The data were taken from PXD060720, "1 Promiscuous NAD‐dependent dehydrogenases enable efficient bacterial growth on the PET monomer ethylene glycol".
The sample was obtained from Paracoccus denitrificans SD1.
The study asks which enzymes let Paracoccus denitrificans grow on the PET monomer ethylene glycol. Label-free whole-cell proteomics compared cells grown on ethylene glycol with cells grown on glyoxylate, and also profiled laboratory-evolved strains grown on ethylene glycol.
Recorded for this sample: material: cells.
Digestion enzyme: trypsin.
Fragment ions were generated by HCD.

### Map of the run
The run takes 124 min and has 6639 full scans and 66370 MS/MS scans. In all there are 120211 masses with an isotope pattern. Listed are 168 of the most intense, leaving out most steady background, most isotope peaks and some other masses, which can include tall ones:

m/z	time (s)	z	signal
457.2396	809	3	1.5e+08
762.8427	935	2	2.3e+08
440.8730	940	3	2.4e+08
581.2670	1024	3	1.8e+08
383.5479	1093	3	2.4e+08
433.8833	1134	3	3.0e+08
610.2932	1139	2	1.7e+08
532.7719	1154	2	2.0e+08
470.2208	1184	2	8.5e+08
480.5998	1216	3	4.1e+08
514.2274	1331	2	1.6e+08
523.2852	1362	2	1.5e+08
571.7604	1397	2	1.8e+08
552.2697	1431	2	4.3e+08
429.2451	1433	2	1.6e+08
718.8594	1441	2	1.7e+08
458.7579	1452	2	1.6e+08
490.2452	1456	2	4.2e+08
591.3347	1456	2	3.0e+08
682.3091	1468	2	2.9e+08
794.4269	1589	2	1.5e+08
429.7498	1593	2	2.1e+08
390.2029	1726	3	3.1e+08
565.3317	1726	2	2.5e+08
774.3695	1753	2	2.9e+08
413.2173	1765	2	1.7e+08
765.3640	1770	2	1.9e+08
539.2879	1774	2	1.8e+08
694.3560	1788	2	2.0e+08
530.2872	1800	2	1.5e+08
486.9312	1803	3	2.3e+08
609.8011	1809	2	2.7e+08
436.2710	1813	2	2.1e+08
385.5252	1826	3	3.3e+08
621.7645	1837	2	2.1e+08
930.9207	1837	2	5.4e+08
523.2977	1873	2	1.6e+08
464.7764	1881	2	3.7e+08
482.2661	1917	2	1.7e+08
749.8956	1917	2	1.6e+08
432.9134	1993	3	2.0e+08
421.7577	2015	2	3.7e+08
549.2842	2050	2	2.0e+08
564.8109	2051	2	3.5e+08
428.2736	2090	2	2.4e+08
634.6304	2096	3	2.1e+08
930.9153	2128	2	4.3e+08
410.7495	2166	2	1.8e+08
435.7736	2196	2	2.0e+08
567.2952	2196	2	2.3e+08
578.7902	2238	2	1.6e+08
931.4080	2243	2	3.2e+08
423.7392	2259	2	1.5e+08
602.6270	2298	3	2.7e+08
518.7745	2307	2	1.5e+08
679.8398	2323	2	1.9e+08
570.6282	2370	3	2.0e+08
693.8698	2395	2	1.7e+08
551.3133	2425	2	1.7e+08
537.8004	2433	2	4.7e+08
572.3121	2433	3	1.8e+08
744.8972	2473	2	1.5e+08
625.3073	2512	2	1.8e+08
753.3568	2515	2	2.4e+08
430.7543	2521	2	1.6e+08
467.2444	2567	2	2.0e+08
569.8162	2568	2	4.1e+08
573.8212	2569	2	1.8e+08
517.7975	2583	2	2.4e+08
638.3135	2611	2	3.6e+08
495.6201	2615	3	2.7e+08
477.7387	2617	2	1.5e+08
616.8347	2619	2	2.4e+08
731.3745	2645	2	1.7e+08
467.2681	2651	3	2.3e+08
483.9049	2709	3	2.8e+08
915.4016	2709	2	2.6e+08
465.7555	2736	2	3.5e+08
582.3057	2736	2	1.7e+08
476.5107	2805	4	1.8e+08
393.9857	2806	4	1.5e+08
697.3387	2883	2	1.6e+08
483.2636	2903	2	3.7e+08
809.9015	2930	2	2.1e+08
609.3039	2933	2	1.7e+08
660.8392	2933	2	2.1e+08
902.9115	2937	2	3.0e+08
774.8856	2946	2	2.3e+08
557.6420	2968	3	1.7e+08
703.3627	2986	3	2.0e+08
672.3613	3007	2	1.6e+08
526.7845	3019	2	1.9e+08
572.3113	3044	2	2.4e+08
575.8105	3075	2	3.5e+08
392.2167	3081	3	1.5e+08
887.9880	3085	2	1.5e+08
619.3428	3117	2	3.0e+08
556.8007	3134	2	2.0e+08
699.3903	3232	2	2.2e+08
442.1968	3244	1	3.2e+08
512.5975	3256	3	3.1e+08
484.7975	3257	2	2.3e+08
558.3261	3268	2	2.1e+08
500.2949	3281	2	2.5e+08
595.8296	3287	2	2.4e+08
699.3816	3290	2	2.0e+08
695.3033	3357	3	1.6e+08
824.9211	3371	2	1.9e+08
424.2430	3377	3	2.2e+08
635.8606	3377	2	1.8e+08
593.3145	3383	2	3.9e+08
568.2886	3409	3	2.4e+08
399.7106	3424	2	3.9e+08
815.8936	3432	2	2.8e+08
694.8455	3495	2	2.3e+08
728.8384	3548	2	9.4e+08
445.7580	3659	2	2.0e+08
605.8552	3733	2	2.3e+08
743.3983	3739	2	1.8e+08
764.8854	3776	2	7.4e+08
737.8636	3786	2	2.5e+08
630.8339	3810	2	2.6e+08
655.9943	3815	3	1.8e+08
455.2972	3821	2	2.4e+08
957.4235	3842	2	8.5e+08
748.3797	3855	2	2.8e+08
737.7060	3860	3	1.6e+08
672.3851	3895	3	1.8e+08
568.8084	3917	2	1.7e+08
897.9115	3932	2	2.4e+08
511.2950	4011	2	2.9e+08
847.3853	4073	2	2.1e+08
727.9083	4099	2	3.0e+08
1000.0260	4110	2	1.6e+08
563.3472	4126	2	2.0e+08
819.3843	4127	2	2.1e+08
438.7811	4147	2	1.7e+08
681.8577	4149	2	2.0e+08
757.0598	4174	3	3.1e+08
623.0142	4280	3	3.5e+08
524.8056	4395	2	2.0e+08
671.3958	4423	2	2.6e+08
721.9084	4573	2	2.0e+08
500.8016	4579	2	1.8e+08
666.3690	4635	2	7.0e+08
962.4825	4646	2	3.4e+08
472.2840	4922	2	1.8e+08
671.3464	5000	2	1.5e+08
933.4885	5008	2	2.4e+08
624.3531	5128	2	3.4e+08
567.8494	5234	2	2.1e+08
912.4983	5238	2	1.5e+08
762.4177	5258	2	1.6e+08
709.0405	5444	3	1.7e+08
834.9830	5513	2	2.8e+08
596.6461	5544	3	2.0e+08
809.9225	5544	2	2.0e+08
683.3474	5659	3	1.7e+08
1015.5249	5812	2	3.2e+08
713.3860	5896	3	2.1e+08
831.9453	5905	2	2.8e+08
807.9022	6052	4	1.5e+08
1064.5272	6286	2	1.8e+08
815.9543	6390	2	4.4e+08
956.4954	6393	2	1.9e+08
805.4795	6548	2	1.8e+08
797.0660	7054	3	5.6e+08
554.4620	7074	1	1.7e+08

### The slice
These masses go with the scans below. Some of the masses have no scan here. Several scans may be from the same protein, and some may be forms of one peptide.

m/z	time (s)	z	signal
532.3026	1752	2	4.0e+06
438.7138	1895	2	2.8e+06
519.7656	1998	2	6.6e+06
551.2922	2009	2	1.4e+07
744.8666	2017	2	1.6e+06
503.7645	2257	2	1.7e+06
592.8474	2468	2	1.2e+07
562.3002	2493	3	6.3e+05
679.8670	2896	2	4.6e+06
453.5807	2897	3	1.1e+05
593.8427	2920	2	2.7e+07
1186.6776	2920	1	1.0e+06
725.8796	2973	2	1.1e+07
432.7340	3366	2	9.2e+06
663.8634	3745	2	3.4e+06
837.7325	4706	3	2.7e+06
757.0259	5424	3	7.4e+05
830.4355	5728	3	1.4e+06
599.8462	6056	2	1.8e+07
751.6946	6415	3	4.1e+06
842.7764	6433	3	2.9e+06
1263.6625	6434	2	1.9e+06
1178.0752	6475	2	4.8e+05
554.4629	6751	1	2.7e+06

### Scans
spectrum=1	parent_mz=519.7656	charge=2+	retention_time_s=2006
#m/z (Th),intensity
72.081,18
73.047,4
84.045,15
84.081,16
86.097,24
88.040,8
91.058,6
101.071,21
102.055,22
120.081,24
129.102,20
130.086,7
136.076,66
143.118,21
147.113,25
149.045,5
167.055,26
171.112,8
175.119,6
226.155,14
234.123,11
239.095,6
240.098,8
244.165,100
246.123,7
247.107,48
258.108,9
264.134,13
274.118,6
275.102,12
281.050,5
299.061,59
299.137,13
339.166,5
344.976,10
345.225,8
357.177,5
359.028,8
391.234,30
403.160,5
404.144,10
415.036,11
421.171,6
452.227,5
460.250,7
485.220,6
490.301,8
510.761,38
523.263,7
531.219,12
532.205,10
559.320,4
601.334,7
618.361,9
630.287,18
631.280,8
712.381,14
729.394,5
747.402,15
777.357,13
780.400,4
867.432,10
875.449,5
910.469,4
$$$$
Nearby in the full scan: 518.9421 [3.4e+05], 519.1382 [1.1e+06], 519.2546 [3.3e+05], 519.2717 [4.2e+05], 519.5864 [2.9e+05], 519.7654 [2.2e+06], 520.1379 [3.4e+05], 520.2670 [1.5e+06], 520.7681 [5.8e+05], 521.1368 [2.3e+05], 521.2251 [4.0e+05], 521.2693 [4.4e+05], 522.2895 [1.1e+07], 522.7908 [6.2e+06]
Ion assignments: y1 147.11 | y2 244.17 | y3 391.23 | y4 490.30 | y5 618.36 | y6 747.40 | y7 910.47 | b3 421.17 | y1-H2O 129.10 | y1-NH3 130.09 | y2-H2O 226.16 | y5-NH3 601.33 | y6-H2O 729.39 | b2-H2O 274.12 | b2-NH3 275.10 | b3-H2O 403.16 | b3-NH3 404.14 | b4-H2O 531.22 | b4-NH3 532.21 | b5-H2O 630.29 | b6-H2O 777.36 | a1 101.07 | a2 264.13 | p-H2O++ 510.76 | int(EQ-H2O) 240.10 | int(EQ) 258.11 | int(EQV-H2O) 339.17 | int(EQV) 357.18 | imm V 72.08 | imm E-H2O 84.05 | imm K-NH3 84.08 | imm E 102.06 | imm F 120.08 | imm Y 136.08
Suggested sequence: QYEQVFPK
Probability correct: 0.99
Lower-ranked matches: none in contention

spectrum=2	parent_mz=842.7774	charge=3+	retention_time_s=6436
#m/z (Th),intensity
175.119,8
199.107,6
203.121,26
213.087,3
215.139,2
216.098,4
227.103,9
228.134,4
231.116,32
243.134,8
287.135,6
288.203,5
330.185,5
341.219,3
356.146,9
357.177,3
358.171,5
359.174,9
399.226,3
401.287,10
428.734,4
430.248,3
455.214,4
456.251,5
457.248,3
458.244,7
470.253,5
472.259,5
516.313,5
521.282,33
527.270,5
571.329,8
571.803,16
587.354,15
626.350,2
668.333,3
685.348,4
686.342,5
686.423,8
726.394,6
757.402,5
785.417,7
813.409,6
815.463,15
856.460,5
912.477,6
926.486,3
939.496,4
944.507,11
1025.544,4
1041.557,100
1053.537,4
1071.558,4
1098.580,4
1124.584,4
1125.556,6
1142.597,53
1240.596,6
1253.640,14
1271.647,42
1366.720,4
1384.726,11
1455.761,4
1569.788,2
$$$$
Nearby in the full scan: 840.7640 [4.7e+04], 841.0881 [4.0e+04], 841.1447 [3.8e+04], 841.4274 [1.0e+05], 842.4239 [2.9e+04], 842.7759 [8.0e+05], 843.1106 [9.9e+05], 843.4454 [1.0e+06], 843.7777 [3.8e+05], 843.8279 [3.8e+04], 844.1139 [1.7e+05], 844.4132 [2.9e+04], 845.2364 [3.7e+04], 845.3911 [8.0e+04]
Ion assignments: y1 175.12 | y2 288.20 | y3 401.29 | y4 516.31 | y5 587.35 | y6 686.42 | y7 815.46 | y8 944.51 | y9 1041.56 | y9++ 521.28 | y10++ 571.80 | y11 1271.65 | y13 1455.76 | y14 1569.79 | b2 231.12 | b3 330.19 | b5 458.24 | b6 571.33 | b7 686.34 | b8 785.42 | b9 856.46 | b11 1071.56 | b12 1142.60 | b14 1384.73 | y7-H2O++ 399.23 | y8-H2O 926.49 | y11-H2O 1253.64 | y17-NH3++ 912.48 | b7-H2O 668.33 | b10-H2O 939.50 | b11-H2O 1053.54 | b12-H2O 1124.58 | b12-NH3 1125.56 | b14-H2O 1366.72 | a2 203.12 | a5 430.25 | int(TP) 199.11 | int(IE-CO) 215.14 | int(TN) 216.10 | int(PE) 227.10 | int(VGA) 228.13 | int(IE) 243.13 | int(ATN) 287.14 | int(VGAI) 341.22 | int(PEE) 356.15 | int(GAID) 357.18 | int(ATNA) 358.17 | int(MVGA) 359.17 | int(PEEV) 455.21
Suggested sequence: VMVGAIDVATNAIETPEEVADILR
Probability correct: 0.99
Lower-ranked matches: none in contention

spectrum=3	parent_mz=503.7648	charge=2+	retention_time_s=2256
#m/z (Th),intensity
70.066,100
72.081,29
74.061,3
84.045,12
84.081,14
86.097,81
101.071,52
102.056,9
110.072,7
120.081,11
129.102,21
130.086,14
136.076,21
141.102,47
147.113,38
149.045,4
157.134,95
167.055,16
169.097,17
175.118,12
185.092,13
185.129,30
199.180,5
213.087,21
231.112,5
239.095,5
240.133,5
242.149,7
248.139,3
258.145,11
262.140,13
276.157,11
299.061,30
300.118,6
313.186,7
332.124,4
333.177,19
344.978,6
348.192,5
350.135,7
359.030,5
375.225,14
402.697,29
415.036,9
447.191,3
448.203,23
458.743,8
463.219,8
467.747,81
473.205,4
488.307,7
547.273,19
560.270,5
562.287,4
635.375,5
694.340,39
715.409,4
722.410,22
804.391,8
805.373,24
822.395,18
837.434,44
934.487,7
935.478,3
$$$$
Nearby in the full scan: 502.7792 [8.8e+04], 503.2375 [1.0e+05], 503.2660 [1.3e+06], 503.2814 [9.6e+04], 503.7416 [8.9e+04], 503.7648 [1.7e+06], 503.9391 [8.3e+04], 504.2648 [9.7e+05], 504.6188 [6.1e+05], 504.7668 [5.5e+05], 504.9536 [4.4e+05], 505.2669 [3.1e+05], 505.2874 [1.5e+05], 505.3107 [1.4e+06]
Ion assignments: y1 147.11 | y2 262.14 | y3 333.18 | y4 448.20 | y5 547.27 | y6 694.34 | y7 822.40 | y8 935.48 | b2 185.13 | b3 313.19 | y1-H2O 129.10 | y1-NH3 130.09 | y7-H2O 804.39 | y7-NH3 805.37 | y7-H2O++ 402.70 | a2 157.13 | int(LQ) 242.15 | imm V 72.08 | imm Q-NH3 84.05 | imm K-NH3 84.08 | imm L/I 86.10 | imm Q 101.07 | imm F 120.08
Suggested sequence: ALQFVDADK
Probability correct: 0.99
Lower-ranked matches: none in contention

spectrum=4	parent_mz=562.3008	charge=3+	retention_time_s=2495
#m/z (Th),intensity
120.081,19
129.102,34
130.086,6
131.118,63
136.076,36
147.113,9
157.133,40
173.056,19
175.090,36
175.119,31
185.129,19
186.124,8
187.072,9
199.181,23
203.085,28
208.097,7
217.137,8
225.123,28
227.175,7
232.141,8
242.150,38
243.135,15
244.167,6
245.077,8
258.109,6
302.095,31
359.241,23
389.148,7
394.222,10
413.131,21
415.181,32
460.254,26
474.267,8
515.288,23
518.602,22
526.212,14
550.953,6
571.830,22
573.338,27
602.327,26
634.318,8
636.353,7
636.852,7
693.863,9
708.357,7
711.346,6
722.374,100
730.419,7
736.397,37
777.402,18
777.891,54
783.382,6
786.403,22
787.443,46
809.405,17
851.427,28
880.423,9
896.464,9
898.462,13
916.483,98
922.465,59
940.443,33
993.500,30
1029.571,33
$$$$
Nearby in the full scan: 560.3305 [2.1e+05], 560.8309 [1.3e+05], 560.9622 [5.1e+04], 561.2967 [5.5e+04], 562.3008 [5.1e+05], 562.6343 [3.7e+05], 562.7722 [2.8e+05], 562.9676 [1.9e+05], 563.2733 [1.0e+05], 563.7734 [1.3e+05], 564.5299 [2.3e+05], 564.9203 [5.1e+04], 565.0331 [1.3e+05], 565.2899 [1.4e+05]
Ion assignments: y1 175.12 | y3 359.24 | y4 474.27 | y5 602.33 | y6 730.42 | y7 787.44 | y7++ 394.22 | y8 916.48 | y9 1029.57 | y9++ 515.29 | y10++ 571.83 | y11++ 636.35 | y12++ 693.86 | y13++ 722.37 | y14++ 786.40 | b2 242.15 | b8 898.46 | y14-H2O++ 777.40 | y14-NH3++ 777.89 | b2-NH3 225.12 | b5-NH3 526.21 | int(AL-CO) 157.13 | int(GD) 173.06 | int(AL) 185.13 | int(GK) 186.12 | int(EG) 187.07 | int(LI-CO) 199.18 | int(LI) 227.18 | int(EL) 243.14 | int(DE) 245.08 | int(GDEL) 415.18 | y11++ M+1 636.85
Suggested sequence: LQGDELIEGKQDALR
Probability correct: 0.99
Lower-ranked matches: none in contention
Likely co-fragmented peptide: MAADYLVEGR (2+), giving b2 203.09 | y2 232.14 | b4 389.15 | y4 460.25 | y5 573.34 | y6 736.40 | y7 851.43 | y8 922.47 | y9 993.50

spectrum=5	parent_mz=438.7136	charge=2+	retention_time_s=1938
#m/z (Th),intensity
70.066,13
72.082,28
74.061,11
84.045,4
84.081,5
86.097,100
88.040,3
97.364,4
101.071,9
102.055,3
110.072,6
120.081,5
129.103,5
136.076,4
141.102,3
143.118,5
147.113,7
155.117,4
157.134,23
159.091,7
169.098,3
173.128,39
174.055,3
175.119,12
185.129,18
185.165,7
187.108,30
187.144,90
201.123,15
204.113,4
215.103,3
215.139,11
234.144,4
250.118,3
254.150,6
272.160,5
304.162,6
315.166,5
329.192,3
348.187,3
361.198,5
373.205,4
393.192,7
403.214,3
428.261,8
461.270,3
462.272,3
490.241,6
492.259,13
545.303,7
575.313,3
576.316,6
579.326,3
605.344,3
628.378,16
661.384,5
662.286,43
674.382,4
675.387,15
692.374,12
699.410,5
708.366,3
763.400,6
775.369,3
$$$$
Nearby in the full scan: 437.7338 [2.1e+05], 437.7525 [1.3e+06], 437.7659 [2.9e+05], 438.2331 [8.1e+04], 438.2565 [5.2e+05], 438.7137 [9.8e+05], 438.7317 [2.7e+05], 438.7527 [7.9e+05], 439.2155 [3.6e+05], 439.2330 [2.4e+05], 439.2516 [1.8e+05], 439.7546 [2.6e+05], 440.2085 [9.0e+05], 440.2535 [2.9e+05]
Ion assignments: y1 175.12 | y2 361.20 | y3 490.24 | y5 662.29 | y6 775.37 | b2 215.14 | b3 272.16 | b3-H2O 254.15 | a1 74.06 | a2 187.14 | imm E-H2O 84.05 | imm L/I 86.10 | imm D 88.04 | imm E 102.06 | imm W 159.09
Suggested sequence: TLGDEWR
Probability correct: 0.98
Lower-ranked matches: none in contention

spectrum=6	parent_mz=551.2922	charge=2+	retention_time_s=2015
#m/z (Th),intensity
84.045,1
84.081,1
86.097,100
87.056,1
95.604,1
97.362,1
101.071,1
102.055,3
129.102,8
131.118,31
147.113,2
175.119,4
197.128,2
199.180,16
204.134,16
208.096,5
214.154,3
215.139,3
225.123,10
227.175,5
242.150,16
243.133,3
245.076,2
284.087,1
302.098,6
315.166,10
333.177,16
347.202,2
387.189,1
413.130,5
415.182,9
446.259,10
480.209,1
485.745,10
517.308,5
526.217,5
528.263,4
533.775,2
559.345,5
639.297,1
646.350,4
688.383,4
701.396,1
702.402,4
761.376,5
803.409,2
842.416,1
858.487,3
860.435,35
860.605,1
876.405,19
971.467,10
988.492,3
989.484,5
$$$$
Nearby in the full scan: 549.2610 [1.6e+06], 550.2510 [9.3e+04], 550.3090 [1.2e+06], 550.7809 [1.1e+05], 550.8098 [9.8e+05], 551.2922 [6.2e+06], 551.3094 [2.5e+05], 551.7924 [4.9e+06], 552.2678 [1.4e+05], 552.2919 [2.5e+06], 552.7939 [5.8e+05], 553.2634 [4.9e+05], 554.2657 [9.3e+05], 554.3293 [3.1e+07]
Relative to scan 4, the neutral mass is about 583.31 Da lighter. Recurring here: that scan's b2. Shifted by that mass: that scan's y6 to 147.11 (y1 here), y7 to 204.13 (y2 here), y8 to 333.18 (y3 here), y9 to 446.26 (y4 here).
Ion assignments: y1 147.11 | y2 204.13 | y3 333.18 | y4 446.26 | y5 559.35 | y6 688.38 | y7 803.41 | y8 860.44 | y9 988.49 | b2 242.15 | y1-H2O 129.10 | y3-H2O 315.17 | y8-H2O 842.42 | y9-NH3 971.47 | y9-H2O++ 485.75 | b2-NH3 225.12 | b5-NH3 526.22 | b6-NH3 639.30 | a2 214.15 | int(LI-CO) 199.18 | int(EL-CO) 215.14 | int(LI) 227.18 | int(EL) 243.13 | int(DE) 245.08 | int(GDE-H2O) 284.09 | int(GDE) 302.10 | int(GDEL) 415.18 | imm E-H2O 84.05 | imm K-NH3 84.08 | imm L/I 86.10 | imm Q 101.07 | imm E 102.06
Suggested sequence: LQGDELIEGK
Probability correct: 0.99
Lower-ranked matches: none in contention

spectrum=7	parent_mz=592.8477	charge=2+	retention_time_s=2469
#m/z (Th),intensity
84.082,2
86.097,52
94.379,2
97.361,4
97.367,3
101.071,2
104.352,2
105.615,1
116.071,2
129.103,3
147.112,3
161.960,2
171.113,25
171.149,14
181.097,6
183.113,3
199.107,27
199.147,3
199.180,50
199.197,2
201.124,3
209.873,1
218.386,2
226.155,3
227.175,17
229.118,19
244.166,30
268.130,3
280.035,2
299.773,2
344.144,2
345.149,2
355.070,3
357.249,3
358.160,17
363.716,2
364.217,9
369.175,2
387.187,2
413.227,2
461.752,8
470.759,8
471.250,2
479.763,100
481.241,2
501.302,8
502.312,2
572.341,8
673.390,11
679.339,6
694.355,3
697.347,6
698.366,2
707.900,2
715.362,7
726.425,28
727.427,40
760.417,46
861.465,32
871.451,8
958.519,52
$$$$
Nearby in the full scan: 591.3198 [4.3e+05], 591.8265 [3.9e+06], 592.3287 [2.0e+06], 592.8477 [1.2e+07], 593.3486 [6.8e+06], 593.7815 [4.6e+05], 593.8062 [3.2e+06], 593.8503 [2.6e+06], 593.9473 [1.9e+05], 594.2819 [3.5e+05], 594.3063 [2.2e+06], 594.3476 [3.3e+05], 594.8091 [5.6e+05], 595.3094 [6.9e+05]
Ion assignments: y1 147.11 | y2 244.17 | y3 357.25 | y5 501.30 | y6 572.34 | y7 673.39 | y8 760.42 | y9 861.47 | y10 958.52 | y10++ 479.76 | b2 227.18 | y1-H2O 129.10 | y2-H2O 226.16 | y10-H2O++ 470.76 | y10-NH3++ 471.25 | a2 199.18 | int(PT-CO) 171.11 | int(PT-H2O) 181.10 | int(SL-H2O) 183.11 | int(PT) 199.11 | int(SL) 201.12 | int(PTST) 387.19 | imm K-NH3 84.08 | imm L/I 86.10
Suggested sequence: LLPTSTAGSLPK
Probability correct: 0.99
Lower-ranked matches: none in contention

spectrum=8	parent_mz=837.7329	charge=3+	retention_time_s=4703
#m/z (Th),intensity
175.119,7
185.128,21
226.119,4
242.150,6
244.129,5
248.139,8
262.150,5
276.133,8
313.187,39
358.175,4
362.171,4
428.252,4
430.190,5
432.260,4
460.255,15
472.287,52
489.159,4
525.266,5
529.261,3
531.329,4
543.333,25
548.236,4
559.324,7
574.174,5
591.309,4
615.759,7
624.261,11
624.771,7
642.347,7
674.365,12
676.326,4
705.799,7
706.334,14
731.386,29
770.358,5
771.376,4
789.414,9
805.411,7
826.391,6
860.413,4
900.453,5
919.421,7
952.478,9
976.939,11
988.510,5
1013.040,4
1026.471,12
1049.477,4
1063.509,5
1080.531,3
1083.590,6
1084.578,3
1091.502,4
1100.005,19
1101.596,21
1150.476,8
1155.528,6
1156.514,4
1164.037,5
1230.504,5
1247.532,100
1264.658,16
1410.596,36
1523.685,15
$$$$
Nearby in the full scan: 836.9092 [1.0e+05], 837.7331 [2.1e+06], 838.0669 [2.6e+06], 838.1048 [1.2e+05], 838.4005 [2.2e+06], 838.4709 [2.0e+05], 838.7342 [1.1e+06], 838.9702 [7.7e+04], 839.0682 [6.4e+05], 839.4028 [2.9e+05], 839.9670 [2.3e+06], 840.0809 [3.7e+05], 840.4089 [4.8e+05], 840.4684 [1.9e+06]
Ion assignments: y1 175.12 | y2 262.15 | y4 472.29 | y6 674.37 | y7 731.39 | y12 1247.53 | y13 1410.60 | y13++ 705.80 | y14 1523.69 | y15++ 826.39 | y18++ 976.94 | y19++ 1026.47 | y20++ 1100.01 | y21++ 1164.04 | b2 185.13 | b3 313.19 | b4 460.26 | b5 559.32 | b8 860.41 | b9 988.51 | b10 1101.60 | b11 1264.66 | b17++ 919.42 | y12-NH3 1230.50 | y12-NH3++ 615.76 | y21-NH3++ 1155.53 | b10-H2O 1083.59 | a4 432.26 | a5 531.33 | int(LQ) 242.15 | int(DK) 244.13 | int(QF-CO) 248.14 | int(QF) 276.13 | int(FVD) 362.17 | int(ADKL) 428.25 | int(DADK) 430.19 | int(P[+15.9949]CT[-18.0106]NCG) 574.17
Suggested sequence: ALQFVDADKLYP[+15.9949]CT[-18.0106]NCGMAPLSR
Probability correct: 0.35
Lower-ranked matches: none in contention

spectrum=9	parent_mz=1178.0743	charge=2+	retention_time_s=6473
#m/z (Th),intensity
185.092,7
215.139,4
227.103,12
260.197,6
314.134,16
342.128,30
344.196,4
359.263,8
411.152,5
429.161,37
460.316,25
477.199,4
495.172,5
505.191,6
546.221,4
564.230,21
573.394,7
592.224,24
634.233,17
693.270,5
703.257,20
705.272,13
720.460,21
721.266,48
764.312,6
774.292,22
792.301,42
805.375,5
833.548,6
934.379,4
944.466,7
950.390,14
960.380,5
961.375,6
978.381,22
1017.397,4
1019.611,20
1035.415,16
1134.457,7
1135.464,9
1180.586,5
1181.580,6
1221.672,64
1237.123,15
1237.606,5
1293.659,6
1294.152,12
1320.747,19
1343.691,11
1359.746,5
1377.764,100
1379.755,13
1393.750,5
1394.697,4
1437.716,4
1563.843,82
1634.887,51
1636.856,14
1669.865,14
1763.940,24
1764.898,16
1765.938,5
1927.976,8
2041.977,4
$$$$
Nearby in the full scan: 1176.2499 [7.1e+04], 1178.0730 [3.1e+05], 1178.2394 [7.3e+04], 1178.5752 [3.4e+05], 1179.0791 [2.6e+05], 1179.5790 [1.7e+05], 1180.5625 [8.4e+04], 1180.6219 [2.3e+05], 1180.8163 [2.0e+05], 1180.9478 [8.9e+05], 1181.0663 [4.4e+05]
Ion assignments: y2 260.20 | y3 359.26 | y4 460.32 | y5 573.39 | y6 720.46 | y7 833.55 | y9 1019.61 | y11 1221.67 | y12 1320.75 | y13 1377.76 | y14 1563.84 | y15 1634.89 | y16 1763.94 | y18 2041.98 | b2 185.09 | b3 314.13 | b4 429.16 | b5 592.22 | b6 721.27 | b7 792.30 | b8 978.38 | b9 1035.42 | b10 1134.46 | y13-H2O 1359.75 | b4-H2O 411.15 | b6-H2O 703.26 | b7-H2O 774.29 | b8-H2O 960.38 | b9-H2O 1017.40 | a5 564.23 | a6 693.27 | a7 764.31 | a8 950.39 | int(LT) 215.14 | int(PE) 227.10 | int(PED) 342.13 | int(PEDY) 505.19 | int(PEDYE) 634.23 | int(PEDYEA) 705.27 | b8-H2O M+1 961.38 | b10 M+1 1135.46
Suggested sequence: SPEDYEAWGVSDGEIFLTVLK
Probability correct: 0.99
Lower-ranked matches: none in contention

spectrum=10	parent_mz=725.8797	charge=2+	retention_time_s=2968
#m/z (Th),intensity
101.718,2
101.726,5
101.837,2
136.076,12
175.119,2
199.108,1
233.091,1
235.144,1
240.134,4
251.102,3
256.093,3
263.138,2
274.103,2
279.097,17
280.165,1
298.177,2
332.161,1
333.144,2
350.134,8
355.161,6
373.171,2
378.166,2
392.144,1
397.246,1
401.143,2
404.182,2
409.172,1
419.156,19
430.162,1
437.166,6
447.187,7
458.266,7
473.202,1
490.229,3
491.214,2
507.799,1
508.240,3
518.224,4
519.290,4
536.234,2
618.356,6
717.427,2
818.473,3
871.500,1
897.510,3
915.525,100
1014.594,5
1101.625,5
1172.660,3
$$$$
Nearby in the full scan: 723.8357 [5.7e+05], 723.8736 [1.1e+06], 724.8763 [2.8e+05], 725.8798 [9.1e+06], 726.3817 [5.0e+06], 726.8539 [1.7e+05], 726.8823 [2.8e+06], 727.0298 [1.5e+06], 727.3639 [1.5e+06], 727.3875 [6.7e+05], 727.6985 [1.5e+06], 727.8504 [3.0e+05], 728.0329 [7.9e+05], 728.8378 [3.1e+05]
Ion assignments: y1 175.12 | y5 519.29 | y6 618.36 | y7 717.43 | y8 818.47 | y9 915.53 | y9++ 458.27 | y10 1014.59 | y10++ 507.80 | y11 1101.63 | y12 1172.66 | b2 279.10 | b3 350.13 | b4 437.17 | b5 536.23 | y9-H2O 897.51 | b4-H2O 419.16 | b5-H2O 518.22 | a2 251.10 | a4 409.17 | a5 508.24 | int(PT) 199.11 | int(DAS-H2O) 256.09 | int(DAS) 274.10 | int(VPT-H2O) 280.17 | int(VPT) 298.18 | int(DASV) 373.17 | int(VPTV) 397.25 | imm Y 136.08
Suggested sequence: YDASVPTVVGTVSR
Probability correct: 0.99
Lower-ranked matches: none in contention

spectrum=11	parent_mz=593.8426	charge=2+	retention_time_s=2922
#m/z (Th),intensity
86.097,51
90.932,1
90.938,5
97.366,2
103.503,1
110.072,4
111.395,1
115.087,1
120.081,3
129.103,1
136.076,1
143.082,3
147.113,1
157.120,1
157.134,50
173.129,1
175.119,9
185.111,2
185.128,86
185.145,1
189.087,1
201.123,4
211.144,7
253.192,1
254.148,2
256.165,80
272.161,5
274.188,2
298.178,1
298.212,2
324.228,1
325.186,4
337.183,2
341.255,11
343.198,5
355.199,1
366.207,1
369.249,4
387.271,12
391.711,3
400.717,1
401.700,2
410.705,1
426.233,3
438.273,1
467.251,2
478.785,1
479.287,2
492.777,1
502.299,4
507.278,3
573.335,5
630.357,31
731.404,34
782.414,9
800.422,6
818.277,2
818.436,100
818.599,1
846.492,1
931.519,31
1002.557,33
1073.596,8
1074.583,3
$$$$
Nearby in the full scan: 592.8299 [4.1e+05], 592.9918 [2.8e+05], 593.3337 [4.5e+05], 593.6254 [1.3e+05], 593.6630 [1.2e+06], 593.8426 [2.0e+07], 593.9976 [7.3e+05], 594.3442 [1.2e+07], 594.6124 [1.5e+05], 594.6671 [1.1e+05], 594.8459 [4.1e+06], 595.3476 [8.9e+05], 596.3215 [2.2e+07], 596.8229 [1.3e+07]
Ion assignments: y1 175.12 | y2 274.19 | y3 387.27 | y4 502.30 | y5 573.34 | y6 630.36 | y7 731.40 | y7++ 366.21 | y8 818.44 | y9 931.52 | y10 1002.56 | y11 1073.60 | b2 185.13 | b3 256.17 | b4 369.25 | b9 800.42 | y8-H2O++ 400.72 | y10-H2O++ 492.78 | b5-H2O 438.27 | a2 157.13 | a4 341.26 | int(AA-CO) 115.09 | int(AA) 143.08 | int(LS-CO) 173.13 | int(ST) 189.09 | int(LS) 201.12 | int(ALS-H2O) 254.15 | int(ALS) 272.16 | int(AALS) 343.20 | imm L/I 86.10
Suggested sequence: LAALSTGADIVR
Probability correct: 0.99
Lower-ranked matches: none in contention

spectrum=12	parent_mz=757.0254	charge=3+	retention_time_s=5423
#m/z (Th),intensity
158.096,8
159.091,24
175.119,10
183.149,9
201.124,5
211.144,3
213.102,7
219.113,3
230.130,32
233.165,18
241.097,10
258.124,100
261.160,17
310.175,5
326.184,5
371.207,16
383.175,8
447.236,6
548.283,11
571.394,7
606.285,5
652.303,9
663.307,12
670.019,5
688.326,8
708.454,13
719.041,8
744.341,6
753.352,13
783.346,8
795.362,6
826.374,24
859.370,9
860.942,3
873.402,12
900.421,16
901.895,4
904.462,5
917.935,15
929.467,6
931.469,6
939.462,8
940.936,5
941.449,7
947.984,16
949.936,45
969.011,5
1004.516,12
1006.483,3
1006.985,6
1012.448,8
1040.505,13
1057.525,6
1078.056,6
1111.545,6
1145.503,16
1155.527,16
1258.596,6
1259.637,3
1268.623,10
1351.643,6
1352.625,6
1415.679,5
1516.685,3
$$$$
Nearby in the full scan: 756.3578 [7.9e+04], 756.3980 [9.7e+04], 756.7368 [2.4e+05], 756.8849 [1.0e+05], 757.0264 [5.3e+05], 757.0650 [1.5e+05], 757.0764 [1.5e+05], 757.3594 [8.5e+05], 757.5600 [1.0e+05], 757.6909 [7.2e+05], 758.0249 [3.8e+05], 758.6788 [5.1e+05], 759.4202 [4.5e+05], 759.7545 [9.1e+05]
Ion assignments: y2 310.18 | y3 447.24 | y4 548.28 | y5 663.31 | y6 826.37 | y7 939.46 | y8 1040.51 | y9 1155.53 | y10 1268.62 | y11 1415.68 | y12 1516.69 | y16++ 949.94 | y17++ 1006.48 | b2 258.12 | b3 371.21 | y16-CH4SO++ 917.94 | y16-H2O++ 940.94 | a2 230.13 | int(LP-CO) 183.15 | int(LP) 211.14 | int(PGPM) 383.18 | imm W 159.09 | y17++ M+1 1006.99
Suggested sequence: WALPGPMTM(ox)IDTLYDTHYK
Probability correct: 0.65
Lower-ranked matches: WALPGPM(ox)TMIDTLYDTHYK - 0.30
Likely co-fragmented peptide: HSDALAGMTQINMFFENSTR (3+), giving y1 175.12 | y5 606.29 | b7 652.30 | y6 753.35 | b8 783.35 | y7 900.42 | b10 1012.45 | y9 1145.50 | y10 1258.60

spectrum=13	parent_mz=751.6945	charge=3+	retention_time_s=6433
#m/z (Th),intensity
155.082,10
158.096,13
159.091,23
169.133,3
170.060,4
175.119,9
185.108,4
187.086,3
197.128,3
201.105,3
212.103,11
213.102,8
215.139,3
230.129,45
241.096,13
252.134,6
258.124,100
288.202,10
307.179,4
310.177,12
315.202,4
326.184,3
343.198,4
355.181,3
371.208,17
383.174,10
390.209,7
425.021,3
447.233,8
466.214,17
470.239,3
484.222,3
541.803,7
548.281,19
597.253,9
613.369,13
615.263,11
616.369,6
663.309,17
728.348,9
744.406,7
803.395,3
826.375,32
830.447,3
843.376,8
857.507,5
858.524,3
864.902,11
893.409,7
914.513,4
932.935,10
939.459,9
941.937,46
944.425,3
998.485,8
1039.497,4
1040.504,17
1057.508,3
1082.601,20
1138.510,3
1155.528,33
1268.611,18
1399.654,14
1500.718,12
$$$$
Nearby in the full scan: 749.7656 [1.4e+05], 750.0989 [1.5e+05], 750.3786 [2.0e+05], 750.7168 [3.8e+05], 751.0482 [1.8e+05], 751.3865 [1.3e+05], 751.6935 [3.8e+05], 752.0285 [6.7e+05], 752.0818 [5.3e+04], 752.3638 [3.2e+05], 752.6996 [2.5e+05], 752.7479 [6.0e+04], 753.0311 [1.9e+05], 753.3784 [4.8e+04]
Ion assignments: y2 310.18 | y3 447.23 | y4 548.28 | y5 663.31 | y6 826.38 | y7 939.46 | y7++ 470.24 | y8 1040.50 | y9 1155.53 | y10 1268.61 | y11 1399.65 | y12 1500.72 | y14++ 864.90 | y15++ 893.41 | y16++ 941.94 | y17++ 998.49 | b2 258.12 | b3 371.21 | y9-NH3 1138.51 | y16-H2O++ 932.94 | a2 230.13 | int(PG) 155.08 | int(TL-H2O) 197.13 | int(TL) 215.14 | int(PGP) 252.13 | int(PGPM) 383.17 | int(PGPMT) 484.22 | int(PGPMTM) 615.26 | imm W 159.09
Suggested sequence: WALPGPMTMIDTLYDTHYK
Probability correct: 0.99
Lower-ranked matches: none in contention

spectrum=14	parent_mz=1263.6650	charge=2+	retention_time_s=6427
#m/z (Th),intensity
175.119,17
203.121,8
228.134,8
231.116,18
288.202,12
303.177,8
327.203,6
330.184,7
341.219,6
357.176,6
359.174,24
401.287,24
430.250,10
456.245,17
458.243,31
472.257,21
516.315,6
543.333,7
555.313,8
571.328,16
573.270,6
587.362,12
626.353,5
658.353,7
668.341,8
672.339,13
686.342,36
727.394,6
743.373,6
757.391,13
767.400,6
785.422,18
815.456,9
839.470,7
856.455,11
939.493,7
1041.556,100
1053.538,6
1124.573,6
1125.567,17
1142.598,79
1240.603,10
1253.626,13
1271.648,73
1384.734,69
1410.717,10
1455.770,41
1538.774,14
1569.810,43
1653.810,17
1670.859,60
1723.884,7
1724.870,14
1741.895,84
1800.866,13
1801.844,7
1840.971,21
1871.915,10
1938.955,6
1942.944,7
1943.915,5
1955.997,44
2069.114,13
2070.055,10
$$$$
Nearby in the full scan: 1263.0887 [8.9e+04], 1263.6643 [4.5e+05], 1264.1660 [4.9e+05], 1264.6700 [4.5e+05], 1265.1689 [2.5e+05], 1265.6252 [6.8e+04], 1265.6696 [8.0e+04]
Same neutral mass as scan 2, in a different charge state and at about the same time. Shared peaks include that scan's y2, y3, y4, y7, y9, y11, y13 and y14.
Ion assignments: y1 175.12 | y2 288.20 | y3 401.29 | y4 516.32 | y7 815.46 | y9 1041.56 | y11 1271.65 | y13 1455.77 | y14 1569.81 | y15 1670.86 | y16 1741.90 | y17 1840.97 | y18 1956.00 | b2 231.12 | b3 330.18 | b5 458.24 | b6 571.33 | b8 785.42 | b9 856.46 | b12 1142.60 | y11-H2O 1253.63 | y16-H2O 1723.88 | y16-NH3 1724.87 | y18-NH3 1938.96 | b7-H2O 668.34 | b10-H2O 939.49 | b11-H2O 1053.54 | b12-H2O 1124.57 | b12-NH3 1125.57 | a2 203.12 | a5 430.25 | a6 543.33 | int(VGA) 228.13 | int(VGAI) 341.22 | int(GAID) 357.18 | int(MVGA) 359.17
Suggested sequence: VMVGAIDVATNAIETPEEVADILR
Probability correct: 0.99
Lower-ranked matches: none in contention

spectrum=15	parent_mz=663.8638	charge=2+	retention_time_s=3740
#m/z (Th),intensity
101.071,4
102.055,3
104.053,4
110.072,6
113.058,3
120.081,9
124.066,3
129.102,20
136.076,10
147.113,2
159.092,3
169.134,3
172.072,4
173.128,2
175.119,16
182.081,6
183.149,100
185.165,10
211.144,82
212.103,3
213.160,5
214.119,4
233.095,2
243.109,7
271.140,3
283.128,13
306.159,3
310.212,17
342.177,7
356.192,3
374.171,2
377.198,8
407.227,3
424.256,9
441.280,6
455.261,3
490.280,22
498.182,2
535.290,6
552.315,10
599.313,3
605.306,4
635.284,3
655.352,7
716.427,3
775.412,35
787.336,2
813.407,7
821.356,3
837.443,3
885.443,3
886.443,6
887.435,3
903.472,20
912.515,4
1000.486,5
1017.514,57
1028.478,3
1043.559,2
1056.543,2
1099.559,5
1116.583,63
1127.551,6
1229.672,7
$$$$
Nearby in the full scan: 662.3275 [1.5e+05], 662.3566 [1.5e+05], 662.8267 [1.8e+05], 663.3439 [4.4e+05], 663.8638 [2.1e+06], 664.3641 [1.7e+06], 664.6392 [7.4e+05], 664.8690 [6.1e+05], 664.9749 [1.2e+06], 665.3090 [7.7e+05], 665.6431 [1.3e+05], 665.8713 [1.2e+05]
Ion assignments: y1 175.12 | y2 306.16 | y3 377.20 | y4 490.28 | y5 605.31 | y7 775.41 | y8 903.47 | y9 1017.51 | y10 1116.58 | y11 1229.67 | b2 211.14 | b3 310.21 | b4 424.26 | b5 552.32 | b8 837.44 | y8-NH3 886.44 | y9-NH3 1000.49 | y10-NH3 1099.56 | b4-NH3 407.23 | b5-NH3 535.29 | a2 183.15 | p-NH3++ 655.35 | int(IV-CO) 185.17 | int(IV) 213.16 | int(VN) 214.12 | int(NQ) 243.11 | int(VNQ) 342.18 | int(NQI) 356.19 | int(IVNQ) 455.26 | imm Q 101.07 | imm M 104.05
Suggested sequence: PIVNQIGDIAMR
Probability correct: 0.99
Lower-ranked matches: none in contention
Likely co-fragmented peptide: REIEAVDVGDSWEEMAR (3+), giving b5 599.31 | y5 635.28 | b7 813.41 | y6 821.36

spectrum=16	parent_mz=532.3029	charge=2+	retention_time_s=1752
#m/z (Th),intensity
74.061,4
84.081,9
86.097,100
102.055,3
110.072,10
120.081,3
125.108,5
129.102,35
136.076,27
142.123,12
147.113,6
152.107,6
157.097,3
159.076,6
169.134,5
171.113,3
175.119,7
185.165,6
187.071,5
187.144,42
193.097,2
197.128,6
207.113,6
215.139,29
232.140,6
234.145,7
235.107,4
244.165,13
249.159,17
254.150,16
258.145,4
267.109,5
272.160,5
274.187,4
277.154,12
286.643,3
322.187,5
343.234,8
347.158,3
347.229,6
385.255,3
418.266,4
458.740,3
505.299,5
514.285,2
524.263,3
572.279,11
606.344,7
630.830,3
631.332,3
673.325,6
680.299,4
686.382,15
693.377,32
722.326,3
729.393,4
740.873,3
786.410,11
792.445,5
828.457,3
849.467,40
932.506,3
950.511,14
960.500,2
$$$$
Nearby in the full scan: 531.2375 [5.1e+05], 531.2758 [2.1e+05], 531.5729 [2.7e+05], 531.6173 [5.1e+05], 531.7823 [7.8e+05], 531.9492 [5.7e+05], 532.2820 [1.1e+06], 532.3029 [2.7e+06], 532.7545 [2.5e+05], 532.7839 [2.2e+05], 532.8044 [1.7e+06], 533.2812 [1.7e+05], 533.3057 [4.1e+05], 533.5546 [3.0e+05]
Ion assignments: y1 147.11 | y2 234.15 | y3 347.23 | y4 418.27 | y5 505.30 | y6 606.34 | y7 693.38 | y8 792.45 | y9 849.47 | y10 950.51 | b2 215.14 | b3 272.16 | y1-H2O 129.10 | y10-H2O 932.51 | b2-H2O 197.13 | b3-H2O 254.15 | a2 187.14 | a3 244.17 | int(GV) 157.10 | int(TG) 159.08 | int(TGV) 258.15 | int(STSA) 347.16 | imm T 74.06 | imm K-NH3 84.08 | imm L/I 86.10
Suggested sequence: LTGVSTSALSK
Probability correct: 0.99
Lower-ranked matches: none in contention

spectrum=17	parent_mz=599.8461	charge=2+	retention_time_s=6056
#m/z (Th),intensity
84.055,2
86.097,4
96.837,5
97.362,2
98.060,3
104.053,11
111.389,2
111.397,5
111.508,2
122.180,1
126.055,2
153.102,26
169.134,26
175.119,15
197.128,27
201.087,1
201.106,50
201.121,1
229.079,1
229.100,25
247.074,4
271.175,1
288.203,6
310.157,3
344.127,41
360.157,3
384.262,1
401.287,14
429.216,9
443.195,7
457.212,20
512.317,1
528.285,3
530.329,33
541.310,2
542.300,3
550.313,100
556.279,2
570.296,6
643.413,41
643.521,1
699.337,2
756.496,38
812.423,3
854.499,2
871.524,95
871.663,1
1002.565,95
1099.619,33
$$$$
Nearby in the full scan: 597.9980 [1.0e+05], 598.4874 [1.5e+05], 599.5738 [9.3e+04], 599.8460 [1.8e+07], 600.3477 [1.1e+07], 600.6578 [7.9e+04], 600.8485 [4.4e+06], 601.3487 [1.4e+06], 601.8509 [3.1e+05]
Ion assignments: y1 175.12 | y2 288.20 | y3 401.29 | y4 530.33 | y5 643.41 | y6 756.50 | y7 871.52 | y8 1002.57 | y9 1099.62 | y9++ 550.31 | b2 197.13 | b4 443.20 | b5 556.28 | y2-NH3 271.18 | y3-NH3 384.26 | y4-H2O 512.32 | y7-NH3 854.50 | y9-H2O++ 541.31 | b3-H2O 310.16 | a2 169.13 | a5 528.29 | int(PM-CO) 201.11 | int(PM) 229.10 | int(MD) 247.07 | int(PMD) 344.13 | int(MDL) 360.16 | int(PMDL) 457.21 | int(PMDLI) 570.30 | int(PMDLIE) 699.34 | imm L/I 86.10 | imm M 104.05
Suggested sequence: VPMDLIELLR
Probability correct: 0.99
Lower-ranked matches: none in contention

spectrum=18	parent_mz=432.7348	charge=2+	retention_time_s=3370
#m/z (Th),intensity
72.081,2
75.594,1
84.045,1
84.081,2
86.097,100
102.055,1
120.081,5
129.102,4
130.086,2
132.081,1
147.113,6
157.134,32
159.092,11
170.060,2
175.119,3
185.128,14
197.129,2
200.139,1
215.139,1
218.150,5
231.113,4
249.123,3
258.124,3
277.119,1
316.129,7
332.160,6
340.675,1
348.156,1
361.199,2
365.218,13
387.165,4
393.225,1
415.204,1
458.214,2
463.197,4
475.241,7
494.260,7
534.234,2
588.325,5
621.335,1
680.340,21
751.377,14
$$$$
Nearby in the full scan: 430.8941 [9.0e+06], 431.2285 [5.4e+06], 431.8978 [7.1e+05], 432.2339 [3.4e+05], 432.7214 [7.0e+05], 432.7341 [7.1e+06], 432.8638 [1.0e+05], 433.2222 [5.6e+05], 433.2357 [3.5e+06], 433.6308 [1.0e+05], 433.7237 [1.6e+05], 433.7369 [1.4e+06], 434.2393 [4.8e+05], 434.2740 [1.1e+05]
Ion assignments: y1 147.11 | y2 218.15 | y3 365.22 | y4 494.26 | y5 680.34 | y5++ 340.68 | y6 751.38 | b2 185.13 | y1-H2O 129.10 | y1-NH3 130.09 | y2-H2O 200.14 | y5-NH3++ 332.16 | a2 157.13 | int(EF-CO) 249.12 | int(AW) 258.12 | int(EF) 277.12 | int(WE) 316.13 | int(EFA) 348.16 | int(AWE) 387.17 | int(WEF) 463.20 | int(AWEF) 534.23 | imm E-H2O 84.05 | imm K-NH3 84.08 | imm L/I 86.10 | imm E 102.06 | imm F 120.08 | imm W 159.09
Suggested sequence: LAWEFAK
Probability correct: 0.99
Lower-ranked matches: none in contention

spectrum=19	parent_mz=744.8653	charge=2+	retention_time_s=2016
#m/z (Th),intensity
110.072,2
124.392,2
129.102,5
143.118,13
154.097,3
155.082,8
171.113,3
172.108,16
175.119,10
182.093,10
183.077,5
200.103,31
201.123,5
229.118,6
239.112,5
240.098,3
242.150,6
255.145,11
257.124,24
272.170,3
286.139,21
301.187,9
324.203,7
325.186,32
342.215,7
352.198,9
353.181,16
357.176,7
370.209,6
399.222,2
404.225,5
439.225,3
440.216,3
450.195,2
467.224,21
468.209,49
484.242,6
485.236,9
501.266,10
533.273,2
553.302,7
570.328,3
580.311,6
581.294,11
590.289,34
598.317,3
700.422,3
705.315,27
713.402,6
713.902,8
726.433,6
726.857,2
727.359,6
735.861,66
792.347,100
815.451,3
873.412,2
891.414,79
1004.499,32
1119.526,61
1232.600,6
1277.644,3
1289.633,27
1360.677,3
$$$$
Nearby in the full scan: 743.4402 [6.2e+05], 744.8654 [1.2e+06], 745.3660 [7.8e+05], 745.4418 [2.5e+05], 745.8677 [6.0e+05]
Ion assignments: y1 175.12 | y3 404.23 | y5 590.29 | y6 705.32 | y7 792.35 | y8 891.41 | y9 1004.50 | y10 1119.53 | y11 1232.60 | y12 1289.63 | y13 1360.68 | b2 200.10 | b3 257.12 | b4 370.21 | b5 485.24 | b6 598.32 | y8-H2O 873.41 | b2-H2O 182.09 | b2-NH3 183.08 | b3-H2O 239.11 | b3-NH3 240.10 | b4-H2O 352.20 | b4-NH3 353.18 | b5-H2O 467.22 | b5-NH3 468.21 | b6-H2O 580.31 | b6-NH3 581.29 | a2 172.11 | a4 342.22 | a6 570.33 | p-H2O++ 735.86 | int(GI-CO) 143.12 | int(GI) 171.11 | int(ID-CO) 201.12 | int(ID) 229.12 | int(AGI) 242.15 | int(GID) 286.14 | int(AGID) 357.18 | int(GIDI) 399.22
Suggested sequence: QAGIDIVSDGEQTR
Probability correct: 0.99
Lower-ranked matches: none in contention

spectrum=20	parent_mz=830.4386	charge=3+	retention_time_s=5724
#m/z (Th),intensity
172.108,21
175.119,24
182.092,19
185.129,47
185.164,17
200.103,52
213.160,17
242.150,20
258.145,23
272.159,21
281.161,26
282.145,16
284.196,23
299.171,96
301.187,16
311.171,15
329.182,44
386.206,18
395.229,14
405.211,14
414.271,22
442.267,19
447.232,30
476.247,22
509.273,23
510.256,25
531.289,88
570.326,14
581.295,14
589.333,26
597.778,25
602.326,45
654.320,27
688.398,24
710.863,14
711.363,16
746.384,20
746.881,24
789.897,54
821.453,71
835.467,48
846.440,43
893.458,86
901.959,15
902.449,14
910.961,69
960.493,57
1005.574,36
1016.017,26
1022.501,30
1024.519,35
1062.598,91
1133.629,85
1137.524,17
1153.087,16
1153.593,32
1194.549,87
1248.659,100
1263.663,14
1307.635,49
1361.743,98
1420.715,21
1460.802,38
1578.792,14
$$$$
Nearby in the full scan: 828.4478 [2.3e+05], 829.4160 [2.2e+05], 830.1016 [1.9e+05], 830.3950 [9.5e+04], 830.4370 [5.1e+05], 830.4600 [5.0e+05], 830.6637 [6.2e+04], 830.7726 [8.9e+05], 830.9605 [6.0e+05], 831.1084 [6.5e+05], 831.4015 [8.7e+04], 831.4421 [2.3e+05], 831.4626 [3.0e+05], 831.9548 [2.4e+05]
Ion assignments: y1 175.12 | y5 531.29 | y6 602.33 | y9 893.46 | y9++ 447.23 | y10 1022.50 | y11 1137.52 | y12 1194.55 | y12++ 597.78 | y13 1307.64 | y13++ 654.32 | y14 1420.72 | y14++ 710.86 | y15++ 746.38 | y16 1578.79 | y16++ 789.90 | y17++ 846.44 | y18++ 910.96 | y19++ 960.49 | y20++ 1024.52 | y23++ 1153.09 | b2 185.13 | b3 272.16 | b4 329.18 | b5 442.27 | b6 570.33 | y18-H2O++ 901.96 | y18-NH3++ 902.45 | y20-NH3++ 1016.02 | b4-H2O 311.17 | a4 301.19 | a5 414.27 | int(LQ) 242.15 | int(SGL) 258.15 | int(LLG) 284.20 | int(SGLQ) 386.21 | y14++ M+1 711.36 | y15++ M+1 746.88 | y23++ M+1 1153.59
Suggested sequence: IASGLQVELSALLGDEPGHAPTTGR
Probability correct: 0.99
Lower-ranked matches: none in contention
Likely co-fragmented peptide: QAVLDAGGLFVLATER (2+), giving b2 200.10 | b3 299.17 | y3 405.21 | y4 476.25 | y5 589.33 | y6 688.40 | y7 835.47 | y9 1005.57 | y10 1062.60 | y11 1133.63 | y12 1248.66 | y13 1361.74 | y14 1460.80

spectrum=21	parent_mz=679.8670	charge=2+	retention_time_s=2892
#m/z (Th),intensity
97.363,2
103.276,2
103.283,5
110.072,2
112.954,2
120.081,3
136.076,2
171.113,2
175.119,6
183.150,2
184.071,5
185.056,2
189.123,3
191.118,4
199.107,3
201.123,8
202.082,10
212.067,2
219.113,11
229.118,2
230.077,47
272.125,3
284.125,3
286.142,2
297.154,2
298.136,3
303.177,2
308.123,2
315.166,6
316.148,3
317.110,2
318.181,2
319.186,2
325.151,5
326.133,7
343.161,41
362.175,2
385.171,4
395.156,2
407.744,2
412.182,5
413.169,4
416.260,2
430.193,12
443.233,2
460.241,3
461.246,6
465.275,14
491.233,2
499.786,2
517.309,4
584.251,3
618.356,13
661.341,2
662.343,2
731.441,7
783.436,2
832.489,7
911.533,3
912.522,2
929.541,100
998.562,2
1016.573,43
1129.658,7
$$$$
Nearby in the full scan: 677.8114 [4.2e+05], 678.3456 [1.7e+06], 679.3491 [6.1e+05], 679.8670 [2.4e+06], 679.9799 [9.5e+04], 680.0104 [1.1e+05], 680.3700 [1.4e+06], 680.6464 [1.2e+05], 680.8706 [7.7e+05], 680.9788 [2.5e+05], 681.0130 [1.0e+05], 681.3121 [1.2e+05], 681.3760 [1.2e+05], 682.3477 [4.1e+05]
Ion assignments: y1 175.12 | y2 303.18 | y3 416.26 | y4 517.31 | y5 618.36 | y6 731.44 | y7 832.49 | y8 929.54 | y8++ 465.28 | y9 1016.57 | y10 1129.66 | b2 230.08 | b3 343.16 | b4 430.19 | y7-H2O++ 407.74 | y8-H2O 911.53 | y8-NH3 912.52 | y9-H2O 998.56 | y9-H2O++ 499.79 | b2-H2O 212.07 | b3-H2O 325.15 | b3-NH3 326.13 | b4-H2O 412.18 | b4-NH3 413.17 | a2 202.08 | a3 315.17 | int(PT-CO) 171.11 | int(PT) 199.11 | int(LS) 201.12 | int(DL) 229.12 | int(SPT) 286.14 | int(DLS) 316.15
Suggested sequence: NDLSPTLTTLQR
Probability correct: 0.99
Lower-ranked matches: none in contention

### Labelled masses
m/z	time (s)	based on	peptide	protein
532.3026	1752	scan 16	LTGVSTSALSK	Transcriptional regulator, XRE family (A1BBN6)
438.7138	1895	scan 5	TLGDEWR	Methionine synthase (B12-independent) (A1B1R3)
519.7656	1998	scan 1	QYEQVFPK	Methionine synthase (B12-independent) (A1B1R3)
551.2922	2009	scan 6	LQGDELIEGK	Methionine synthase (B12-independent) (A1B1R3)
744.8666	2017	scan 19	QAGIDIVSDGEQTR	Methionine synthase (B12-independent) (A1B1R3)
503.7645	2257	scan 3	ALQFVDADK	Methionine synthase (B12-independent) (A1B1R3)
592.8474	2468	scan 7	LLPTSTAGSLPK	Methionine synthase (B12-independent) (A1B1R3)
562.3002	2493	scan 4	LQGDELIEGKQDALR	Methionine synthase (B12-independent) (A1B1R3)
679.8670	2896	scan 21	NDLSPTLTTLQR	Transcriptional regulator, XRE family (A1BBN6)
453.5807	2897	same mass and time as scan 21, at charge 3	NDLSPTLTTLQR	Transcriptional regulator, XRE family (A1BBN6)
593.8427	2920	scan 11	LAALSTGADIVR	Methionine synthase (B12-independent) (A1B1R3)
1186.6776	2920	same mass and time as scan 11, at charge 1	LAALSTGADIVR	Methionine synthase (B12-independent) (A1B1R3)
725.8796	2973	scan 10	YDASVPTVVGTVSR	Methionine synthase (B12-independent) (A1B1R3)
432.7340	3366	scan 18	LAWEFAK	Methionine synthase (B12-independent) (A1B1R3)
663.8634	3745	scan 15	PIVNQIGDIAMR	Transcriptional regulator, XRE family (A1BBN6)
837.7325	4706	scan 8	ALQFVDADKLYP[+15.9949]CT[-18.0106]NCGMAPLSR (only a guess)	Methionine synthase (B12-independent) (A1B1R3), if the peptide is right
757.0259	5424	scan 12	WALPGPMTM(ox)IDTLYDTHYK (site uncertain)	Methionine synthase (B12-independent) (A1B1R3)
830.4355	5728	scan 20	IASGLQVELSALLGDEPGHAPTTGR	Transcriptional regulator, XRE family (A1BBN6)
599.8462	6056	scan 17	VPMDLIELLR	Methionine synthase (B12-independent) (A1B1R3)
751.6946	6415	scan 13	WALPGPMTMIDTLYDTHYK	Methionine synthase (B12-independent) (A1B1R3)
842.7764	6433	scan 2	VMVGAIDVATNAIETPEEVADILR	Methionine synthase (B12-independent) (A1B1R3)
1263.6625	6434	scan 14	VMVGAIDVATNAIETPEEVADILR	Methionine synthase (B12-independent) (A1B1R3)
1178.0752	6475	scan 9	SPEDYEAWGVSDGEIFLTVLK	Transcriptional regulator, XRE family (A1BBN6)
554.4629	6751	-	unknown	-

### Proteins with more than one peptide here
- Scans 1, 2, 3, 4, 5, 6, 7, 10, 11, 12, 13, 14, 17, 18 and 19: 13 peptides of Methionine synthase (B12-independent) (Pden_1355, A1B1R3). These scans cover residues 4-15, 31-45, 53-66, 94-107, 129-147, 152-158, 227-241, 259-268, 272-295, 297-305 and 326-337 of its 345 residues. Scan 8 may belong here too.
- Scans 9, 15, 16, 20 and 21: 5 peptides of Transcriptional regulator, XRE family (Pden_4870, A1BBN6). These scans cover residues 2-13, 49-59, 63-99 and 141-161 of its 211 residues.